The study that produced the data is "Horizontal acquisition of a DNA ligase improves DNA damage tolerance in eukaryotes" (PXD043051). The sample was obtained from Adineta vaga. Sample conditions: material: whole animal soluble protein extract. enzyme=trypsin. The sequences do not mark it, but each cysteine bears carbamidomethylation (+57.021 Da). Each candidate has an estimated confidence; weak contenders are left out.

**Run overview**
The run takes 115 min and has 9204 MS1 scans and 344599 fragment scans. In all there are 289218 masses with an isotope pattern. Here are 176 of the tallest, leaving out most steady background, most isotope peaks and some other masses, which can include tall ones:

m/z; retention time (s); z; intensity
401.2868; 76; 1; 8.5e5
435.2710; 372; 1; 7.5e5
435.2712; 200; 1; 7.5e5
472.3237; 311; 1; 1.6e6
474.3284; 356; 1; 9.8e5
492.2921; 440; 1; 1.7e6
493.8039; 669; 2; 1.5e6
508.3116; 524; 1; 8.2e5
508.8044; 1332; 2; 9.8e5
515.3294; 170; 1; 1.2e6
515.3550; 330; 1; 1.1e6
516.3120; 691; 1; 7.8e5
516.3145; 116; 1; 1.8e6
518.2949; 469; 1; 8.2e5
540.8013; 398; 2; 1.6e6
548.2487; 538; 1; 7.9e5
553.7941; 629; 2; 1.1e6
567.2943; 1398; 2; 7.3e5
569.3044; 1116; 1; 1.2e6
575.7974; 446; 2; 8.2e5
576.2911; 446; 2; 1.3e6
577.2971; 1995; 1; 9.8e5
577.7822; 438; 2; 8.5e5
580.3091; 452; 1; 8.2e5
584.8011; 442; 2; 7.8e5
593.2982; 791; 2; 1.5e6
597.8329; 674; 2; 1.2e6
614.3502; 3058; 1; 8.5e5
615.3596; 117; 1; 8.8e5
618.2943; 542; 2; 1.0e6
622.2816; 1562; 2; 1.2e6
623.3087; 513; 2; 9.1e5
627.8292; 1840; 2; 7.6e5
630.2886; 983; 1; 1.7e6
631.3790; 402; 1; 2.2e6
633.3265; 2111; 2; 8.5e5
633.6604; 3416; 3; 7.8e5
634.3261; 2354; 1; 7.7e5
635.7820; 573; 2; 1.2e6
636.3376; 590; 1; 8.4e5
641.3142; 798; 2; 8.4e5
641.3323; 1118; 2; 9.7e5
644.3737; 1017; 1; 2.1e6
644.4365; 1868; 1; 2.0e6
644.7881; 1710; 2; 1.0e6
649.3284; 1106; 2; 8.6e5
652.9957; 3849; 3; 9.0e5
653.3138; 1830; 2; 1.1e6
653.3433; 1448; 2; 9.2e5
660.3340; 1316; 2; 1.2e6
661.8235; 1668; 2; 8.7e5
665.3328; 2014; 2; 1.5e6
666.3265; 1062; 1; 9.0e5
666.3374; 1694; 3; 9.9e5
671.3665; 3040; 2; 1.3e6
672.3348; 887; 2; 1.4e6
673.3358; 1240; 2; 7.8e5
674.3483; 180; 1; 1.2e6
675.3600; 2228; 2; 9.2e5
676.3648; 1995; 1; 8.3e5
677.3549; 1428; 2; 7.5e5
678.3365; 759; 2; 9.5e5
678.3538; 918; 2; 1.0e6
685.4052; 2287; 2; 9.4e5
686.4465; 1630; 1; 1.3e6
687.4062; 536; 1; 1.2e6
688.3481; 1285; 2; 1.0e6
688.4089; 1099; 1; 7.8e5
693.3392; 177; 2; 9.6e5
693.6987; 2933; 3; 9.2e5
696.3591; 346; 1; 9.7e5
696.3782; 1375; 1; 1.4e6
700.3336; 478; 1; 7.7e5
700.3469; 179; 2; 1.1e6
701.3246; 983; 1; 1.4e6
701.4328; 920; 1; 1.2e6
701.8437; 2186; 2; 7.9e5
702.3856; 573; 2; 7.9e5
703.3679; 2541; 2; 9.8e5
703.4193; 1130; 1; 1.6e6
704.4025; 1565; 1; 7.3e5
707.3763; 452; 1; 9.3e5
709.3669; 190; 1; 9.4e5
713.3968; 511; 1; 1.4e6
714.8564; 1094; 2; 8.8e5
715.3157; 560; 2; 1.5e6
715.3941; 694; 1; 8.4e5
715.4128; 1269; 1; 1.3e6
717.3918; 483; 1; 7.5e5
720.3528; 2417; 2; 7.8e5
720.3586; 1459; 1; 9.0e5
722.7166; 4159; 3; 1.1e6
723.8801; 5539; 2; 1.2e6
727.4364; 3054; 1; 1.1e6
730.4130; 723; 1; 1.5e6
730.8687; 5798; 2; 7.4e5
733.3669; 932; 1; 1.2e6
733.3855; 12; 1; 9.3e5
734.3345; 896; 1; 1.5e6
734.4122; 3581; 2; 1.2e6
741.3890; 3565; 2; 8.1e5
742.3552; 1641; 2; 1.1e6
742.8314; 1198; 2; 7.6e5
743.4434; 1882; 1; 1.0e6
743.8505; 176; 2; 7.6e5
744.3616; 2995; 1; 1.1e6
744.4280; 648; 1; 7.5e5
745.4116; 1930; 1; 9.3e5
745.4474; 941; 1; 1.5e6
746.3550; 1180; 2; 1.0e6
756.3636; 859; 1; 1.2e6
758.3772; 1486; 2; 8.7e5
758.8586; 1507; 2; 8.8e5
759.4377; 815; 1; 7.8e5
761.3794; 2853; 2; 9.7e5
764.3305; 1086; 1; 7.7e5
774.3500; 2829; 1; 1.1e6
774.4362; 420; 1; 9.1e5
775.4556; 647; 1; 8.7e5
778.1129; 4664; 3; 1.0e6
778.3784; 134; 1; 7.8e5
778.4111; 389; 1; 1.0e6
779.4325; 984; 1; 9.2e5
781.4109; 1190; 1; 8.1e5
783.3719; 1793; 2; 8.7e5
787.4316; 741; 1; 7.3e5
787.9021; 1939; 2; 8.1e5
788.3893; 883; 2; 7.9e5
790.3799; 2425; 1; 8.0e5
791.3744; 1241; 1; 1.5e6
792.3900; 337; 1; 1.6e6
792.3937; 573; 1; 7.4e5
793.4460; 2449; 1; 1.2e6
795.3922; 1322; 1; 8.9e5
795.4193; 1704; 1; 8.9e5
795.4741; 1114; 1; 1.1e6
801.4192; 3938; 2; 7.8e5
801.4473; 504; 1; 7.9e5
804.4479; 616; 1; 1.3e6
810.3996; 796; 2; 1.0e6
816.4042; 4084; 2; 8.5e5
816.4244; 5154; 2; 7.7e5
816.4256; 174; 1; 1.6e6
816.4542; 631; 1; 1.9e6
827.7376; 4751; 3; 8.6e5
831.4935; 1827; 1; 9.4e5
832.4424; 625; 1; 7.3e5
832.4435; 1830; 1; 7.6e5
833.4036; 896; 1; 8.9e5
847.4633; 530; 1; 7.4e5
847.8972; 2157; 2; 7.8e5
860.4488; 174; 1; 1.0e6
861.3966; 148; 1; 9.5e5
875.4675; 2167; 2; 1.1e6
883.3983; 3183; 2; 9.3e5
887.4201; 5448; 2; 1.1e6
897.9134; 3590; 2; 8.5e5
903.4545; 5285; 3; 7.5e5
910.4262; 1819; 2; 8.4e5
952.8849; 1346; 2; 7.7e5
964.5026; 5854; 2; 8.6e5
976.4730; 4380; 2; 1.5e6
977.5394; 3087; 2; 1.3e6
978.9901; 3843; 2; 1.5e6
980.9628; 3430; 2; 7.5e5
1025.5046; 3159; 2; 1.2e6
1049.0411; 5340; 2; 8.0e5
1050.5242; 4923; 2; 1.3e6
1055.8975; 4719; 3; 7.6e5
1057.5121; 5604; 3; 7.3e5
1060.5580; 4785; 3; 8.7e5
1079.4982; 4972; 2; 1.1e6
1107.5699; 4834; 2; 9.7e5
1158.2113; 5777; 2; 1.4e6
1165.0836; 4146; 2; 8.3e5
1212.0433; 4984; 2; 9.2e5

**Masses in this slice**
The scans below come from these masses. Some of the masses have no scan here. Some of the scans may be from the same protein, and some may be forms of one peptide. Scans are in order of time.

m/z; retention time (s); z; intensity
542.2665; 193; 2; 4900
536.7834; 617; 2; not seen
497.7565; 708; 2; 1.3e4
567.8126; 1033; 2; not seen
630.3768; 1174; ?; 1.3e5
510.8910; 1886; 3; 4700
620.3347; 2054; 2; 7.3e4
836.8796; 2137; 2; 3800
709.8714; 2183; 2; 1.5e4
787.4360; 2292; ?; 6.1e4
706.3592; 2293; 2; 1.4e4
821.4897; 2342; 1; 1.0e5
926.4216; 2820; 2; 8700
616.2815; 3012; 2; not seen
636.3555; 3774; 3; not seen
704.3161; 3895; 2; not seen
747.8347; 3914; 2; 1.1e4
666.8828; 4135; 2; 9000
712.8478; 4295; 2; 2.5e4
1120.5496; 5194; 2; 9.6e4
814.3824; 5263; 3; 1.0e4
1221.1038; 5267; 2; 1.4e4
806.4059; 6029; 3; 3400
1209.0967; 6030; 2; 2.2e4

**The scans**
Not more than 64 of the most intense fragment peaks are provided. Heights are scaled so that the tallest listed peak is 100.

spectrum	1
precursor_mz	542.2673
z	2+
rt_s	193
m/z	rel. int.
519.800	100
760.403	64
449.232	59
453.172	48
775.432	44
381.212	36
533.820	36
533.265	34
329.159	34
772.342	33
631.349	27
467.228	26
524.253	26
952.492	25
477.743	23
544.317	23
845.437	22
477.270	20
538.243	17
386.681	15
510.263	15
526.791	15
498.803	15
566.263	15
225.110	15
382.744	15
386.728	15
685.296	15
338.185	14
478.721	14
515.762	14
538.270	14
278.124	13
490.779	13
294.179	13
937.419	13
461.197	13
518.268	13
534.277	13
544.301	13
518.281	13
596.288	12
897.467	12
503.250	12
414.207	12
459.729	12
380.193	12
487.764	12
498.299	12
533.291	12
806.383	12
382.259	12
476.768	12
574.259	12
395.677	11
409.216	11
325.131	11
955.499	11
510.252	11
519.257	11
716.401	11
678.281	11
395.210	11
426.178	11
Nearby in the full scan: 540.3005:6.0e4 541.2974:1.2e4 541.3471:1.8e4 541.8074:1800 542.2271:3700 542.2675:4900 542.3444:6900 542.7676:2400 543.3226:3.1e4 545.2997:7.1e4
Putative peptide: EGHEIHSFK
P(correct): 0.99
Fragment ions:
294.179 y2
381.212 y3
518.268 y4
631.349 y5
760.403 y6
897.467 y7
449.232 y7++
477.743 y8++
453.172 b4
566.263 b5
395.677 b7++
937.419 b8
685.296 b6-H2O
772.342 b7-H2O
533.265 prec-H2O++
338.185 int IHS
380.193 int HEI
467.228 int EIHS

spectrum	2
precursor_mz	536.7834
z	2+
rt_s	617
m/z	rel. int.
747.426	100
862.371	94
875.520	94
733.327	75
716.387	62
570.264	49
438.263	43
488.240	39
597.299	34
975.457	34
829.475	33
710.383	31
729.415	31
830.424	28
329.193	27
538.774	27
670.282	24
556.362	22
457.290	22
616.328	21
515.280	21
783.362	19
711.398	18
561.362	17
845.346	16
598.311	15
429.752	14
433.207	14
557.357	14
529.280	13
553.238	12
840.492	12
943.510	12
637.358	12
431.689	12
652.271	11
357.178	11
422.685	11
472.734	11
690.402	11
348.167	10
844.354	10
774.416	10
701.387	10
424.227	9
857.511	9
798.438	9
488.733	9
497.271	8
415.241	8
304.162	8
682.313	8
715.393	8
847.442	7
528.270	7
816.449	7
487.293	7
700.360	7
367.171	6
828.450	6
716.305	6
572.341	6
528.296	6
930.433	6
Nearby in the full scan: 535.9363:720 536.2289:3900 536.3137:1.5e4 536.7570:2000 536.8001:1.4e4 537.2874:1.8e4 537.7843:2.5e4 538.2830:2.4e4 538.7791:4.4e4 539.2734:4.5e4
Putative peptide: NELCVKPGR
P(correct): 0.85
Fragment ions:
329.193 y3
457.290 y4
556.362 y5
716.387 y6
829.475 y7
415.241 y7++
357.178 b3
528.270 prec-NH3++

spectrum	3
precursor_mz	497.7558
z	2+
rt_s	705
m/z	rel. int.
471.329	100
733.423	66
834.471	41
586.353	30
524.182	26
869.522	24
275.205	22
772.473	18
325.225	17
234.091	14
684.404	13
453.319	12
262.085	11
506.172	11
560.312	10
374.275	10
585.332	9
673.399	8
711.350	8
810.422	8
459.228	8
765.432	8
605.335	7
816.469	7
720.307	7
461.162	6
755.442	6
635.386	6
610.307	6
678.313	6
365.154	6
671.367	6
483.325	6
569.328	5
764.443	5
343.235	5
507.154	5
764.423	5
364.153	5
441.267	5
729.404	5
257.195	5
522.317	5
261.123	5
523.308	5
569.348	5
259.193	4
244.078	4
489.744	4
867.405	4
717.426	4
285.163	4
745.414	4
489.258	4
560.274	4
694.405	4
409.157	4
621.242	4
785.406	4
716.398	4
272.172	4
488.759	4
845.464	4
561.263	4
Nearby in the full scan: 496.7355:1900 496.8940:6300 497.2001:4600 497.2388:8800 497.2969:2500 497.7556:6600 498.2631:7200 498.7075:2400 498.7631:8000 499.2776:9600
Putative peptide: CTFDPVKK
P(correct): 0.99
Fragment ions:
275.205 y2
374.275 y3
471.329 y4
586.353 y5
733.423 y6
834.471 y7
262.085 b2
409.157 b3
524.182 b4
621.242 b5
720.307 b6
257.195 y2-H2O
453.319 y4-H2O
569.328 y5-NH3
285.163 y5-NH3++
716.398 y6-NH3
816.469 y7-H2O
244.078 b2-H2O
506.172 b4-H2O
234.091 a2
325.225 int PVK
364.153 int TFD

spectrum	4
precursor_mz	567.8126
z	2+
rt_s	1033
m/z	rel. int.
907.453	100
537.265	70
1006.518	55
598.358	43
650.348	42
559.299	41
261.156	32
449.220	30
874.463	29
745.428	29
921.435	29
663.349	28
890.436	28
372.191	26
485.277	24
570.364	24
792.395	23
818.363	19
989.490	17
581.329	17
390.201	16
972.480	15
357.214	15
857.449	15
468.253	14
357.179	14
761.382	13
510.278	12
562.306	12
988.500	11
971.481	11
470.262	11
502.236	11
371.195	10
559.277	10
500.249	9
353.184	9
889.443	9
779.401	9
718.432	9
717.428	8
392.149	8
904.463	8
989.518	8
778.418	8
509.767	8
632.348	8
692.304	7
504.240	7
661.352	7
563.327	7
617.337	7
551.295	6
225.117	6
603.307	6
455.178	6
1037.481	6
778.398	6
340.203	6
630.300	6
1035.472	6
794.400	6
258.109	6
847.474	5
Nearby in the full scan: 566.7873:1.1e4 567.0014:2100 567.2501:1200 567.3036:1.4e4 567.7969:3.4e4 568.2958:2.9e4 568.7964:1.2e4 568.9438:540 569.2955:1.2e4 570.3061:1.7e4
Putative peptide: KVEQLFENK
P(correct): 0.99
Fragment ions:
261.156 y2
390.201 y3
537.265 y4
650.348 y5
778.418 y6
907.453 y7
1006.518 y8
357.214 b3
485.277 b4
598.358 b5
745.428 b6
874.463 b7
988.500 b8
372.191 y3-H2O
632.348 y5-H2O
761.382 y6-NH3
889.443 y7-H2O
890.436 y7-NH3
989.490 y8-NH3
468.253 b4-NH3
581.329 b5-NH3
857.449 b7-NH3
971.481 b8-NH3
570.364 a5
717.428 a6
559.299 prec-NH3++
258.109 int EQ
353.184 int EQL-H2O
357.179 int VEQ
371.195 int EQL
470.262 int VEQL
Probably co-isolated: VNEETIAACK [z=2] - y4 449.220, y5 562.306, y6 663.349, y7 792.395, y8 921.435

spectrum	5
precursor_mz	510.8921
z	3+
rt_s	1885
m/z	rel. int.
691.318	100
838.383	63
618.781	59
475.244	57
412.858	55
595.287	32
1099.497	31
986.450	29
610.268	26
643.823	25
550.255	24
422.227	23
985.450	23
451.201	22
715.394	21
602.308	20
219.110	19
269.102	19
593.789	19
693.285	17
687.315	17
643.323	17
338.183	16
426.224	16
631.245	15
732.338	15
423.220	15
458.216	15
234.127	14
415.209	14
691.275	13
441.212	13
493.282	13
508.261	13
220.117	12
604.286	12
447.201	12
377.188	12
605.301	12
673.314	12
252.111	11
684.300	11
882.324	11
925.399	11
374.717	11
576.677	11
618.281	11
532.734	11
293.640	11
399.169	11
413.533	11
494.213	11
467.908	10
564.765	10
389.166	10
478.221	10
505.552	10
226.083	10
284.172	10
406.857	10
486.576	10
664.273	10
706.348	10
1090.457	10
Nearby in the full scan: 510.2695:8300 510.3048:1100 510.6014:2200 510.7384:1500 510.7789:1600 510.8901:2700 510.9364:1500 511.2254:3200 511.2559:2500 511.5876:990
Putative peptide: YMHNFFSEHYR
P(correct): 0.99
Fragment ions:
338.183 y2
475.244 y3
604.286 y4
691.318 y5
838.383 y6
985.450 y7
1099.497 y8
550.255 y8++
618.781 y9++
412.858 y9+++
684.300 y10++
693.285 b5
458.216 y3-NH3
293.640 y4-H2O++
673.314 y5-H2O
610.268 y9-NH3++

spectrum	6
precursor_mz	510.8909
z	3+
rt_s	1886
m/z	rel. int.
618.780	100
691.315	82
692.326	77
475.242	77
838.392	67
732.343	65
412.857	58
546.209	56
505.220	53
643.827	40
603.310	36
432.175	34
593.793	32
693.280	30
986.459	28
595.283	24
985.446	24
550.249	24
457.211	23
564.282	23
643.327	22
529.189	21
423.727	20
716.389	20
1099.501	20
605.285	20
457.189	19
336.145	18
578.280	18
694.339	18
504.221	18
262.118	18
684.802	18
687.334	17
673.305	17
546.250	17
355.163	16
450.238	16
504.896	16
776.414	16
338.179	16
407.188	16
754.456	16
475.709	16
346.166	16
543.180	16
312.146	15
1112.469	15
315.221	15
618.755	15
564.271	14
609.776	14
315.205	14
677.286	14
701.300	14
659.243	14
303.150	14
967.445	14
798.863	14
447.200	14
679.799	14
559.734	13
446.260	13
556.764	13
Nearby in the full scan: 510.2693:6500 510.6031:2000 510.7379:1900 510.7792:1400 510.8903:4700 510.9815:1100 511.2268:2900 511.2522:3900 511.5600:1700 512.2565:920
The same precursor as scan 5 and at about the same time. The peaks in common include that scan's y3, y5, y6, y7, y8, y8++, y9++ and y9+++.
Putative peptide: YMHNFFSEHYR
P(correct): 0.99
Fragment ions:
338.179 y2
475.242 y3
691.315 y5
346.166 y5++
838.392 y6
985.446 y7
1099.501 y8
550.249 y8++
618.780 y9++
412.857 y9+++
432.175 b3
546.209 b4
693.280 b5
673.305 y5-H2O
967.445 y7-H2O
609.776 y9-H2O++
529.189 b4-NH3
504.896 prec-H2O+++
505.220 prec-NH3+++
262.118 int NF

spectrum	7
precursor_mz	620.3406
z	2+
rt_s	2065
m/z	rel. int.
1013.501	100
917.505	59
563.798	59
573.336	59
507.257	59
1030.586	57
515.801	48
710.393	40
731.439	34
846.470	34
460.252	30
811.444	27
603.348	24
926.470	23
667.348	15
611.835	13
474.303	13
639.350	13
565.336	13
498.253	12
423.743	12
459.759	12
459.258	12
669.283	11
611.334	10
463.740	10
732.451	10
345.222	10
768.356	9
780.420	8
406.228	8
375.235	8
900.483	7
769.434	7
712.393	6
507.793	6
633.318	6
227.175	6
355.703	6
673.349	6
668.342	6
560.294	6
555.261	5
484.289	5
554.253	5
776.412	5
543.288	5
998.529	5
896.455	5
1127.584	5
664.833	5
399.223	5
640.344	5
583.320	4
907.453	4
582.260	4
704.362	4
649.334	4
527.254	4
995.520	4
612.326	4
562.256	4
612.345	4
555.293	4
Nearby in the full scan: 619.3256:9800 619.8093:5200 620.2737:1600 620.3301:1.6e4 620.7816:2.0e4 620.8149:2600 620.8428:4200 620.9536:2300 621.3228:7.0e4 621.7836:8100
Putative peptide: unknown

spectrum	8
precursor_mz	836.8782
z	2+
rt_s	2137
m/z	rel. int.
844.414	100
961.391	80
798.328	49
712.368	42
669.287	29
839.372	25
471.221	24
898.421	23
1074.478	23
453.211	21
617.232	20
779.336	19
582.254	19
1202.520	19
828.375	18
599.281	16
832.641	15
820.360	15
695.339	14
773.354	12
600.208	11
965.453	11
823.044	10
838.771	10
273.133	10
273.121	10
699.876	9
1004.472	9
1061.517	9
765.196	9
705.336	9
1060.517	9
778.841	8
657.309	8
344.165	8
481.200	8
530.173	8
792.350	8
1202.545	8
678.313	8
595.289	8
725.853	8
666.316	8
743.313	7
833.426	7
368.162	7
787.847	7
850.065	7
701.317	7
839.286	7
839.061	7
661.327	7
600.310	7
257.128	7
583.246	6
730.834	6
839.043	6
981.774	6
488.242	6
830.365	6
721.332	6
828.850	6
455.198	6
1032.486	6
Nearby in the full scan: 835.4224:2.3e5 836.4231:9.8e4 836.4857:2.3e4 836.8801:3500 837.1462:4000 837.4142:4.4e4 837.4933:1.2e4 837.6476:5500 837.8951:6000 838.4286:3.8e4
Putative peptide: VNEQQIYESEYDR
P(correct): 0.99
Fragment ions:
453.211 y3
582.254 y4
669.287 y5
798.328 y6
961.391 y7
481.200 y7++
1074.478 y8
471.221 b4
599.281 b5
712.368 b6
1004.472 b8
273.121 y2-NH3
695.339 b6-NH3

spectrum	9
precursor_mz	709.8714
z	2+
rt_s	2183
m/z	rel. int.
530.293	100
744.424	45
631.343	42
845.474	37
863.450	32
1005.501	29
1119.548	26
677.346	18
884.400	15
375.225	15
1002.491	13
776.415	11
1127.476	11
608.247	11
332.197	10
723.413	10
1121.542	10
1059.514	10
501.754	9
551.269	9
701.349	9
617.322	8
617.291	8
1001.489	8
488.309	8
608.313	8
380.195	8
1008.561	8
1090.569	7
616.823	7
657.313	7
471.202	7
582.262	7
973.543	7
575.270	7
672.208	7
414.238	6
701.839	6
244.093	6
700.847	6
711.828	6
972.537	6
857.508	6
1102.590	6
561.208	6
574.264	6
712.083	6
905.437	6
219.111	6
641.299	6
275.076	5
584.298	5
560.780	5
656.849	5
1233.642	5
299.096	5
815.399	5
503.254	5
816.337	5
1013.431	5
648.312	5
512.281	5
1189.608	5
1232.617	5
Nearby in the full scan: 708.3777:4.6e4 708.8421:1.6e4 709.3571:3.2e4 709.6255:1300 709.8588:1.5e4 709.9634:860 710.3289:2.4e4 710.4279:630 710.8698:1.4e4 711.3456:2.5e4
Putative peptide: SVLNCTLTPTQGK
P(correct): 0.99
Fragment ions:
332.197 y3
530.293 y5
631.343 y6
744.424 y7
845.474 y8
1005.501 y9
503.254 y9++
1119.548 y10
1232.617 y11
616.823 y11++
414.238 b4
574.264 b5
512.281 y5-H2O
551.269 y10-H2O++
608.313 y11-NH3++
657.313 b6-H2O
701.349 prec-NH3++
617.322 y11++ iso1

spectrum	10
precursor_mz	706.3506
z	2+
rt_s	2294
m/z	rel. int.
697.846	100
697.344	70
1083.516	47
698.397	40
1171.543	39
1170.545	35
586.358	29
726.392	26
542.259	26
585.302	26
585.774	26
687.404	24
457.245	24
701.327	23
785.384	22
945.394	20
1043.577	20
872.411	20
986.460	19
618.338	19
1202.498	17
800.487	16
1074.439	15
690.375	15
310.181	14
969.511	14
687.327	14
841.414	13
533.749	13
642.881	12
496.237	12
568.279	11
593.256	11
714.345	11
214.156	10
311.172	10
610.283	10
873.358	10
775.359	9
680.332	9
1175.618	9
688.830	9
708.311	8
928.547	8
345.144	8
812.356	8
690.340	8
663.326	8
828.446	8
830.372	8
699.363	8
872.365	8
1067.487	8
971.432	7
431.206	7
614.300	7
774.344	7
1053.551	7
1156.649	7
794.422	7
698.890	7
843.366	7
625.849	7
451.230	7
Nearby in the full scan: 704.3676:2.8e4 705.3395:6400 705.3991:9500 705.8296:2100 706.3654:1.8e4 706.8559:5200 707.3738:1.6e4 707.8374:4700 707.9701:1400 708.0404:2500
Putative peptide: QISPNSAEQFYK
P(correct): 0.99
Fragment ions:
310.181 y2
457.245 y3
585.302 y4
714.345 y5
785.384 y6
872.411 y7
986.460 y8
1083.516 y9
542.259 y9++
1170.545 y10
585.774 y10++
568.279 y4-NH3
533.749 y9-NH3++
311.172 b3-H2O
610.283 b6-NH3
680.332 b7-H2O
214.156 a2
697.344 prec-H2O++
697.846 prec-H2O++ iso1
1171.543 y10 iso1

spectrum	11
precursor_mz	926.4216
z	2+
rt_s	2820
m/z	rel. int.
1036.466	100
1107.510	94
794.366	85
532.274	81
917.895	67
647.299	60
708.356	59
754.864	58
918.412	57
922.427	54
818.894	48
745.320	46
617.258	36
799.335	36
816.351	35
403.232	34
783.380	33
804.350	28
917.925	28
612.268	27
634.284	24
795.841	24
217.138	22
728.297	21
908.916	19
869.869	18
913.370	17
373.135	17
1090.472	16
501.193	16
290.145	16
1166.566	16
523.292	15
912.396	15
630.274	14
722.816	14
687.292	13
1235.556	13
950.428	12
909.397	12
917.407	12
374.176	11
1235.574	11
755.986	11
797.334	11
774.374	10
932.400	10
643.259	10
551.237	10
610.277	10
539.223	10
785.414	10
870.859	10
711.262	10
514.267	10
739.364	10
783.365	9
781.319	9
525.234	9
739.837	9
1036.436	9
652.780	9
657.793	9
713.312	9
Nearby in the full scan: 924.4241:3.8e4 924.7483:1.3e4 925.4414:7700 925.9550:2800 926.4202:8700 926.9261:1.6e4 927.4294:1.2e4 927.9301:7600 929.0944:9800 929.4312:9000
Putative peptide: LMEENQANQFDEIDR
P(correct): 0.99
Fragment ions:
290.145 y2
403.232 y3
532.274 y4
647.299 y5
794.366 y6
922.427 y7
1036.466 y8
1107.510 y9
1235.574 y10
739.837 y12++
804.350 y13++
869.869 y14++
374.176 b3
617.258 b5
745.320 b6
816.351 b7
514.267 y4-H2O
630.274 y5-NH3
1090.472 y9-NH3
795.841 y13-NH3++
728.297 b6-NH3
799.335 b7-NH3
912.396 b8-H2O
913.370 b8-NH3
217.138 a2
917.407 prec-H2O++
917.895 prec-NH3++
373.135 int EEN
501.193 int EENQ

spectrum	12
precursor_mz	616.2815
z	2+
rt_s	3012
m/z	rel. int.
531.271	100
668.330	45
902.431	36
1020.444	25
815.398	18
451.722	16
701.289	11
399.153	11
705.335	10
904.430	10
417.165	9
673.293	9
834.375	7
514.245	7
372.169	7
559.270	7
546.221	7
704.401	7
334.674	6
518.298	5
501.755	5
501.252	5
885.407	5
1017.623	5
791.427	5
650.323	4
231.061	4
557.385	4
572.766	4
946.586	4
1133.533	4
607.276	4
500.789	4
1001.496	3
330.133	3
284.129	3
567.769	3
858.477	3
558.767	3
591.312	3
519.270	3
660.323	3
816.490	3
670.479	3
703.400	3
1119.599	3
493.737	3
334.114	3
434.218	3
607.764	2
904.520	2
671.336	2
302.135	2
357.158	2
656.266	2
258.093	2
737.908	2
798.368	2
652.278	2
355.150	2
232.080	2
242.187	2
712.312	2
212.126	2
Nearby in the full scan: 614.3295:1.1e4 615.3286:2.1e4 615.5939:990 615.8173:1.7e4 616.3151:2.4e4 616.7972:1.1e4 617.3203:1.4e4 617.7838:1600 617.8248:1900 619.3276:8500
Putative peptide: DDVSFHPCVR
P(correct): 0.99
Fragment ions:
434.218 y3
531.271 y4
668.330 y5
815.398 y6
902.431 y7
451.722 y7++
1001.496 y8
501.252 y8++
558.767 y9++
231.061 b2
330.133 b3
417.165 b4
701.289 b6
514.245 y4-NH3
798.368 y6-NH3
885.407 y7-NH3
399.153 b4-H2O
546.221 b5-H2O
302.135 a3
673.293 a6
607.276 prec-H2O++
607.764 prec-NH3++
258.093 int PC
357.158 int PCV
372.169 int SFH
501.755 y8++ iso1

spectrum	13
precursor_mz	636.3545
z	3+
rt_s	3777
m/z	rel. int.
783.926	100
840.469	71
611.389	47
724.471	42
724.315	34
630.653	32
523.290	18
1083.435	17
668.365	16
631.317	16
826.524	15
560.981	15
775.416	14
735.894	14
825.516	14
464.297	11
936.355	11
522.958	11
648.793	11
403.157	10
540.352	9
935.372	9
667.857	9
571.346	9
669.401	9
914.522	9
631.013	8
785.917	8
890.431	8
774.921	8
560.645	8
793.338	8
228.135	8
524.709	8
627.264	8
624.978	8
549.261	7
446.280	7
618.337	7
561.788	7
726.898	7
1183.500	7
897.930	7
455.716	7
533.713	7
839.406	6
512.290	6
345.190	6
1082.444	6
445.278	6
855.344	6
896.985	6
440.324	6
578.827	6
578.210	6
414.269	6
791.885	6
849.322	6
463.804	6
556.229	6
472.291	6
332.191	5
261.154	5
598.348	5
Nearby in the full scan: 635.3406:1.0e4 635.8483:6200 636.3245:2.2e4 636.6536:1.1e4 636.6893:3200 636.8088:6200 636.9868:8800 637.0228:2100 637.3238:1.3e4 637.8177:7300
Putative peptide: VQLPNGDRIPCVLLANK
P(correct): 0.80
Fragment ions:
261.154 y2
332.191 y3
445.278 y4
914.522 y8
783.926 y14++
840.469 y15++
560.645 y15+++
228.135 b2
774.921 y14-H2O++
775.416 y14-NH3++
560.981 y15+++ iso1

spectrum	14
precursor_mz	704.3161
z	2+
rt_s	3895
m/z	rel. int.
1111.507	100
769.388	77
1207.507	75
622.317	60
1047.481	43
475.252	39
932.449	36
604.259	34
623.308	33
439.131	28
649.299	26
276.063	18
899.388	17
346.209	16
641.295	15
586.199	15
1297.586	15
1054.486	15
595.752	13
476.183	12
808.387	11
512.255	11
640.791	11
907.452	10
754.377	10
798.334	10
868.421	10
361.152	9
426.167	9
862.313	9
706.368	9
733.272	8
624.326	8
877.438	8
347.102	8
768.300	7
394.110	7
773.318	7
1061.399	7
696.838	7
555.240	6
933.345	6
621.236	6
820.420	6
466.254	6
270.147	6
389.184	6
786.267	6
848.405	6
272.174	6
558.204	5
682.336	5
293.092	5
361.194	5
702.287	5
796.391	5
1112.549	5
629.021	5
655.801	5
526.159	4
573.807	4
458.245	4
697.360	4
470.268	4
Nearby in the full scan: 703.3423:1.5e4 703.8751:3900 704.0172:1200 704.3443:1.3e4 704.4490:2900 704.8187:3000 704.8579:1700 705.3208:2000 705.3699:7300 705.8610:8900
Putative peptide: SICDYFFEAQK
P(correct): 0.99
Fragment ions:
346.209 y3
475.252 y4
622.317 y5
769.388 y6
932.449 y7
1047.481 y8
1207.507 y9
604.259 y9++
361.152 b3
476.183 b4
595.752 y9-NH3++
621.236 b5-H2O
768.300 b6-H2O
276.063 int CD
426.167 int DYF
439.131 int CDY
586.199 int CDYF

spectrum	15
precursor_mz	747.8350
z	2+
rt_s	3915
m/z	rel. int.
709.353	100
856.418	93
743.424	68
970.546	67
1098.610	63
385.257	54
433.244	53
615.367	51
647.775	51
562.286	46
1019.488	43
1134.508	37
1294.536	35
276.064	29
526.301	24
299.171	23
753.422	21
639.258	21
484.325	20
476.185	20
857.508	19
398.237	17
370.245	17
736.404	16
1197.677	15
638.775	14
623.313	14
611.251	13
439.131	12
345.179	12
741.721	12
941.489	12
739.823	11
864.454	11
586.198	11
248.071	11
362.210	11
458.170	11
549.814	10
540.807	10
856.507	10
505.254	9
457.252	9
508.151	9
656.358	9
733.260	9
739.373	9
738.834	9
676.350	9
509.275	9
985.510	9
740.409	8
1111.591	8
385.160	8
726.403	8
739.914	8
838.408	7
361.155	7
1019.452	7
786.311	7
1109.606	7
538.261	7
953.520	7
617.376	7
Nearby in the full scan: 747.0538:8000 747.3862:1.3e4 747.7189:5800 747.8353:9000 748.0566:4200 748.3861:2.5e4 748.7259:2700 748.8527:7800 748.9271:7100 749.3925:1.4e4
Putative peptide: SICDYFFEAQSK
P(correct): 0.99
Fragment ions:
362.210 y3
433.244 y4
562.286 y5
709.353 y6
856.418 y7
1019.488 y8
1134.508 y9
1294.536 y10
647.775 y10++
361.155 b3
476.185 b4
786.311 b6
345.179 y3-NH3
838.408 y7-H2O
638.775 y10-H2O++
639.258 y10-NH3++
458.170 b4-H2O
738.834 prec-H2O++
248.071 int CD-CO
276.064 int CD
439.131 int CDY
586.198 int CDYF

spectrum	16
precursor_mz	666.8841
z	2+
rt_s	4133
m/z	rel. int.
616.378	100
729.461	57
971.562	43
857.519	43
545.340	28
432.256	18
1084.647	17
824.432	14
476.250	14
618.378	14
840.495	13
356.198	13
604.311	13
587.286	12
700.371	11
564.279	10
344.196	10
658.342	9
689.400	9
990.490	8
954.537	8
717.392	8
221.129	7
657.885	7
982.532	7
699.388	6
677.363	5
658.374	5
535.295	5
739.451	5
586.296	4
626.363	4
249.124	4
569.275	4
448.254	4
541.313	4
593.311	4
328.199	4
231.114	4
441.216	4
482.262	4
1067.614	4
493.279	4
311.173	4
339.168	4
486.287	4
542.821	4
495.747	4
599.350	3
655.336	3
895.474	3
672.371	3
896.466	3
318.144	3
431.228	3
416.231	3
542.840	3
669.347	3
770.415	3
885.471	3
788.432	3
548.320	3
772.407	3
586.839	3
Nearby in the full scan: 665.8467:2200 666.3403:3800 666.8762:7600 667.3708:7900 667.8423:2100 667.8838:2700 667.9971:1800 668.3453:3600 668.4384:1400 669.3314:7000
Putative peptide: FTLNQIAISGIR
P(correct): 0.99
Fragment ions:
432.256 y4
545.340 y5
616.378 y6
729.461 y7
857.519 y8
971.562 y9
486.287 y9++
1084.647 y10
542.821 y10++
249.124 b2
476.250 b4
604.311 b5
717.392 b6
788.432 b7
328.199 y3-NH3
599.350 y6-NH3
840.495 y8-NH3
954.537 y9-NH3
1067.614 y10-NH3
231.114 b2-H2O
344.196 b3-H2O
586.296 b5-H2O
587.286 b5-NH3
699.388 b6-H2O
700.371 b6-NH3
770.415 b7-H2O
221.129 a2
448.254 a4
689.400 a6
657.885 prec-H2O++
658.374 prec-NH3++

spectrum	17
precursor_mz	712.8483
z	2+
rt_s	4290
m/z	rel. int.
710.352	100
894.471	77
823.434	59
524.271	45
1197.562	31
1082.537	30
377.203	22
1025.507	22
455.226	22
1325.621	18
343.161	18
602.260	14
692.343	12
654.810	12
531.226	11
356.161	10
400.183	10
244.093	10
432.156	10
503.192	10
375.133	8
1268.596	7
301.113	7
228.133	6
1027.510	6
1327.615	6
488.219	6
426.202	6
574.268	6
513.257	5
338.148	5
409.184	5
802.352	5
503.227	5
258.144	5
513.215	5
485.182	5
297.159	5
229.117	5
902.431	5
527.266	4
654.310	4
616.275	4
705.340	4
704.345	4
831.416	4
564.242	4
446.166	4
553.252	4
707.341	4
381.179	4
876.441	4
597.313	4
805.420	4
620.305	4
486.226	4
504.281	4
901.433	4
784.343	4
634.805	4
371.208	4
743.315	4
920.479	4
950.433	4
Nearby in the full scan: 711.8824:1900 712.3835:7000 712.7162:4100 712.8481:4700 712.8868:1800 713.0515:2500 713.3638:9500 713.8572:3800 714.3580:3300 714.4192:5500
Putative peptide: VGADGMAIWFTEK
P(correct): 0.99
Fragment ions:
377.203 y3
524.271 y4
710.352 y5
823.434 y6
894.471 y7
1025.507 y8
513.257 y8++
1082.537 y9
1197.562 y10
1268.596 y11
634.805 y11++
1325.621 y12
228.133 b3
343.161 b4
400.183 b5
531.226 b6
602.260 b7
901.433 b9
258.144 y2-H2O
692.343 y5-H2O
805.420 y6-H2O
654.310 y12-H2O++
513.215 b6-H2O
503.227 a6
574.268 a7
244.093 int GAD
301.113 int GADG
371.208 int AIW
375.133 int ADGM
564.242 int WFTE

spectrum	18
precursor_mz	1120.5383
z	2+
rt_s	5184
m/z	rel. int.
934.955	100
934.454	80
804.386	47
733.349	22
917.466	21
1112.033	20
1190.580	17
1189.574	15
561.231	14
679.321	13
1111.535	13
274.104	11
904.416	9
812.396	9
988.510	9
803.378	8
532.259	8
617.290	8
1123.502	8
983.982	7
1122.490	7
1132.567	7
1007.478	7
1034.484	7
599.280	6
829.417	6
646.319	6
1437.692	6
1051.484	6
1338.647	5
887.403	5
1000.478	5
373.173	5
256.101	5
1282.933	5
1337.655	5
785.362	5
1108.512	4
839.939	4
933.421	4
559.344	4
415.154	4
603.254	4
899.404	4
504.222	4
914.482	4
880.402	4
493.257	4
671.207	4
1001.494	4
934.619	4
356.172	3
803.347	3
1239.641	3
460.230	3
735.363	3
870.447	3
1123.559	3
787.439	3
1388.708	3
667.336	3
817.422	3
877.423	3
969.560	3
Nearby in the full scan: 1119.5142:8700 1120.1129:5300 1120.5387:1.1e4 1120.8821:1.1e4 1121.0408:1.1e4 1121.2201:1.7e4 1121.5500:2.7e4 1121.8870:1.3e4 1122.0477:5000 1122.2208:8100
Putative peptide: DGTVPFWTFGGSAIASDEQVR
P(correct): 0.99
Fragment ions:
646.319 y5
733.349 y6
804.386 y7
917.466 y8
988.510 y9
1132.567 y11
1189.574 y12
1437.692 y14
812.396 y15++
934.454 y17++
983.982 y18++
274.104 b3
373.173 b4
617.290 b6
803.378 b7
904.416 b8
1051.484 b9
1108.512 b10
877.423 y16-NH3++
599.280 b6-H2O
785.362 b7-H2O
1111.535 prec-H2O++
1112.033 prec-NH3++
532.259 int PFWT
679.321 int PFWTF
934.955 y17++ iso1
1190.580 y12 iso1

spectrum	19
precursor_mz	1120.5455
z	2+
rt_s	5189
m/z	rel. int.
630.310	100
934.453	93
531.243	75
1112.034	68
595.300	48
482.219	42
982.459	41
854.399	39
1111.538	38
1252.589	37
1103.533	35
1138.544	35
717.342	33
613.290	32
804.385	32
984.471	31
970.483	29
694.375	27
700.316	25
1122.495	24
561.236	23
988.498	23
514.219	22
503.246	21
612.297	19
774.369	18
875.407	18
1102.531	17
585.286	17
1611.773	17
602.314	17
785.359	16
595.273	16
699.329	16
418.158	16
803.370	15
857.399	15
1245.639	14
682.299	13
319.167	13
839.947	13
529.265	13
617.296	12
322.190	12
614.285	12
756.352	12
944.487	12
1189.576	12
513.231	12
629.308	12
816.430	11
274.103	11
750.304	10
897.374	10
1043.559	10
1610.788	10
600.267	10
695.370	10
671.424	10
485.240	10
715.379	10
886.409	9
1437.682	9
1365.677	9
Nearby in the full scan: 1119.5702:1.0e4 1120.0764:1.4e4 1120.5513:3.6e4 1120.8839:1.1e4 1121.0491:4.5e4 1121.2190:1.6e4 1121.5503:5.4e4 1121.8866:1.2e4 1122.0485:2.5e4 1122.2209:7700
The same precursor as scan 18 and at about the same time. The peaks in common include scan 18's b3, b6, b7, y7, y9, y12, y14 and y17++.
Putative peptide: DGTVPFWTFGGSAIASDEQVR
P(correct): 0.90
Fragment ions:
804.385 y7
988.498 y9
1189.576 y12
595.300 y12++
1437.682 y14
934.453 y17++
274.103 b3
617.296 b6
803.370 b7
970.483 y9-H2O
529.265 y10-H2O++
785.359 b7-H2O
886.409 b8-H2O
1111.538 prec-H2O++
1112.034 prec-NH3++

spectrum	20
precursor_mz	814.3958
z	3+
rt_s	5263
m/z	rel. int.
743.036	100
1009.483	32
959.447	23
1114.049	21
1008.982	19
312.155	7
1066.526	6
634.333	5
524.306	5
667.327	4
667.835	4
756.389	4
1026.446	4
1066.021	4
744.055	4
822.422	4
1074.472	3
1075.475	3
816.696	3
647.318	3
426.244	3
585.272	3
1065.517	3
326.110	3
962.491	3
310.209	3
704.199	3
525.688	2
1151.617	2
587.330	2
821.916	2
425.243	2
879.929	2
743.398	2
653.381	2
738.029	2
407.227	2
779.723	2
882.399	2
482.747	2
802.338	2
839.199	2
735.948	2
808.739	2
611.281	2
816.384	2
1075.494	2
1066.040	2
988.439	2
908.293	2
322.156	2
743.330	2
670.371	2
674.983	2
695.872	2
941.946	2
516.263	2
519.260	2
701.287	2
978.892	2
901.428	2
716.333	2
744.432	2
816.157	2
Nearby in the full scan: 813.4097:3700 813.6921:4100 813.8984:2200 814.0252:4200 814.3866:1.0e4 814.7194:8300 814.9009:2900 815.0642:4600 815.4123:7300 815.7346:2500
Putative peptide: DVPIVCDMSSNFLTRPFDVTK
P(correct): 0.90
Fragment ions:
756.389 y13++
821.916 y14++
959.447 y16++
1008.982 y17++
1065.517 y18++
1114.049 y19++
743.036 y19+++
312.155 b3
425.243 b4
524.306 b5
407.227 b4-H2O
585.272 int PIVCD
822.422 y14++ iso1
1009.483 y17++ iso1
1066.021 y18++ iso1
1066.526 y18++ iso2

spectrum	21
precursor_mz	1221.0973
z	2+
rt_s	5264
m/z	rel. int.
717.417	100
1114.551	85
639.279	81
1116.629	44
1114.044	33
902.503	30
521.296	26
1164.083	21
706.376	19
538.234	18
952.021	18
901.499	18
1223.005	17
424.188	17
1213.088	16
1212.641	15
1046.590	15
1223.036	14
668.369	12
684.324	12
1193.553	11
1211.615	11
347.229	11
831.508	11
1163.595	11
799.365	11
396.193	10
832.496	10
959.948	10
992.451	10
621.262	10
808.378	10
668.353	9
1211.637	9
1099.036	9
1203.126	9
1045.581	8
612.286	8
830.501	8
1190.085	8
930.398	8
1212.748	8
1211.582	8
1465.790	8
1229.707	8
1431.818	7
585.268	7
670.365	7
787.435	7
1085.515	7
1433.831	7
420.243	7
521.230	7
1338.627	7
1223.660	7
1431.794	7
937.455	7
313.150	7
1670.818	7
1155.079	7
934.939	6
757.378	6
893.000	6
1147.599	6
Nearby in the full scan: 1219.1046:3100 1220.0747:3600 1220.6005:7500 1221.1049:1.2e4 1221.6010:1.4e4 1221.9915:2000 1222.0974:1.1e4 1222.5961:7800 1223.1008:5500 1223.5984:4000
Putative peptide: DVPIVCDMSSNFLTRPFDVTK
P(correct): 0.90
Fragment ions:
347.229 y3
706.376 y6
1223.660 y10
1114.044 y19++
1163.595 y20++
799.365 b7
930.398 b8
1155.079 y20-NH3++
1114.551 y19++ iso1

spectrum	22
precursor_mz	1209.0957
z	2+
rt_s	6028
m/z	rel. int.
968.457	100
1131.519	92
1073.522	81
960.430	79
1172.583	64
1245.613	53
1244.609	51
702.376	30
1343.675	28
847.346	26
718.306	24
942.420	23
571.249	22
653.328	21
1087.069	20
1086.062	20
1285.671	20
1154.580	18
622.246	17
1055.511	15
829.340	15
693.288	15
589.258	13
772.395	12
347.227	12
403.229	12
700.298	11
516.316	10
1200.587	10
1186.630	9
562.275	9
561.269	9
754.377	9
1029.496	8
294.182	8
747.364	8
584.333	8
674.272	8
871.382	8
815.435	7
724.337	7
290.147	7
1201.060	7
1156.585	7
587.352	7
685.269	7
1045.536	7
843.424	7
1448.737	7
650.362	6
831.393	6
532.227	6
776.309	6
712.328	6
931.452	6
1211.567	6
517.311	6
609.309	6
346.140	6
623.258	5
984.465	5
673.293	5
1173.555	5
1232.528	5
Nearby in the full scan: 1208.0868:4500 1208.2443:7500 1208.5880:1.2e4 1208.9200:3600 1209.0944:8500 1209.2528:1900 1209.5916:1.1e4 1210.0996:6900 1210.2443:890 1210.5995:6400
Putative peptide: YTNNEAYFDLIEEIDAIIDR
P(correct): 0.90
Fragment ions:
290.147 y2
403.229 y3
516.316 y4
587.352 y5
702.376 y6
1186.630 y10
650.362 y11++
622.246 b5
693.288 b6
772.395 y13-H2O++

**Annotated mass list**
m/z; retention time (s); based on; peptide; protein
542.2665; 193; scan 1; EGHEIHSFK; Uncharacterized protein (A0A816E1W8)
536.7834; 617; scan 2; NELCVKPGR; Uncharacterized protein (A0A816E1W8)
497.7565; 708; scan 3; CTFDPVKK; MHD domain-containing protein (A0A816BVE3)
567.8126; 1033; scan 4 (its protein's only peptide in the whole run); KVEQLFENK; Bromodomain-containing protein 2 (A0A814GHY2) (rests on one peptide)
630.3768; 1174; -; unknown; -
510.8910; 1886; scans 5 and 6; YMHNFFSEHYR; Ras-related protein Rab (A0A814SLB8)
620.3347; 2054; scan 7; unknown; -
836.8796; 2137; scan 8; VNEQQIYESEYDR; L-type lectin-like domain-containing protein (A0A815UJZ3)
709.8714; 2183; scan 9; SVLNCTLTPTQGK; MHD domain-containing protein (A0A816BVE3)
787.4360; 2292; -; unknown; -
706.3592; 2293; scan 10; QISPNSAEQFYK; Nephrocystin-3 (A0A816CRZ2)
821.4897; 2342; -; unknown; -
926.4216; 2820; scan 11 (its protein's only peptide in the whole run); LMEENQANQFDEIDR; EF-hand domain-containing protein (A0A815FD23) (rests on one peptide)
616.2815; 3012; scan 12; DDVSFHPCVR; MHD domain-containing protein (A0A816BVE3)
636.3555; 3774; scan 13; VQLPNGDRIPCVLLANK (uncertain); Ras-related protein Rab (A0A814SLB8), if the peptide is right
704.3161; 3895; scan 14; SICDYFFEAQK; a variant or close relative of MHD domain-containing protein (A0A816BVE3)
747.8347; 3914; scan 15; SICDYFFEAQSK; MHD domain-containing protein (A0A816BVE3)
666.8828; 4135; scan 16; FTLNQIAISGIR; MHD domain-containing protein (A0A816BVE3)
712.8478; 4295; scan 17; VGADGMAIWFTEK; L-type lectin-like domain-containing protein (A0A815UJZ3)
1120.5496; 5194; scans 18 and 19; DGTVPFWTFGGSAIASDEQVR; L-type lectin-like domain-containing protein (A0A815UJZ3)
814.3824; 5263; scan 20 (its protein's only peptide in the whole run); DVPIVCDMSSNFLTRPFDVTK; phosphoserine transaminase (A0A814A1E9) (rests on one peptide)
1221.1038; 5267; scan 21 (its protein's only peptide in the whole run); DVPIVCDMSSNFLTRPFDVTK; phosphoserine transaminase (A0A814A1E9) (rests on one peptide)
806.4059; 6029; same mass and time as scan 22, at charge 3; YTNNEAYFDLIEEIDAIIDR; MHD domain-containing protein (A0A816BVE3)
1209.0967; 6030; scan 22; YTNNEAYFDLIEEIDAIIDR; MHD domain-containing protein (A0A816BVE3)

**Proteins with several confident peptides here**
- Scans 1 and 2: 2 peptides of Uncharacterized protein (EDS130_LOCUS26628, A0A816E1W8, Adineta ricciae). These scans cover residues 53-61 and 99-107 of its 149 residues.
- Scans 3, 9, 12, 14, 15, 16 and 22: 7 peptides of MHD domain-containing protein (XAT740_LOCUS49368, A0A816BVE3, Adineta ricciae) or of its close relatives.
- Scans 8, 17, 18 and 19: 3 peptides of L-type lectin-like domain-containing protein (XAT740_LOCUS40572, A0A815UJZ3, Adineta ricciae). These scans cover residues 49-69, 106-118 and 304-316 of its 631 residues.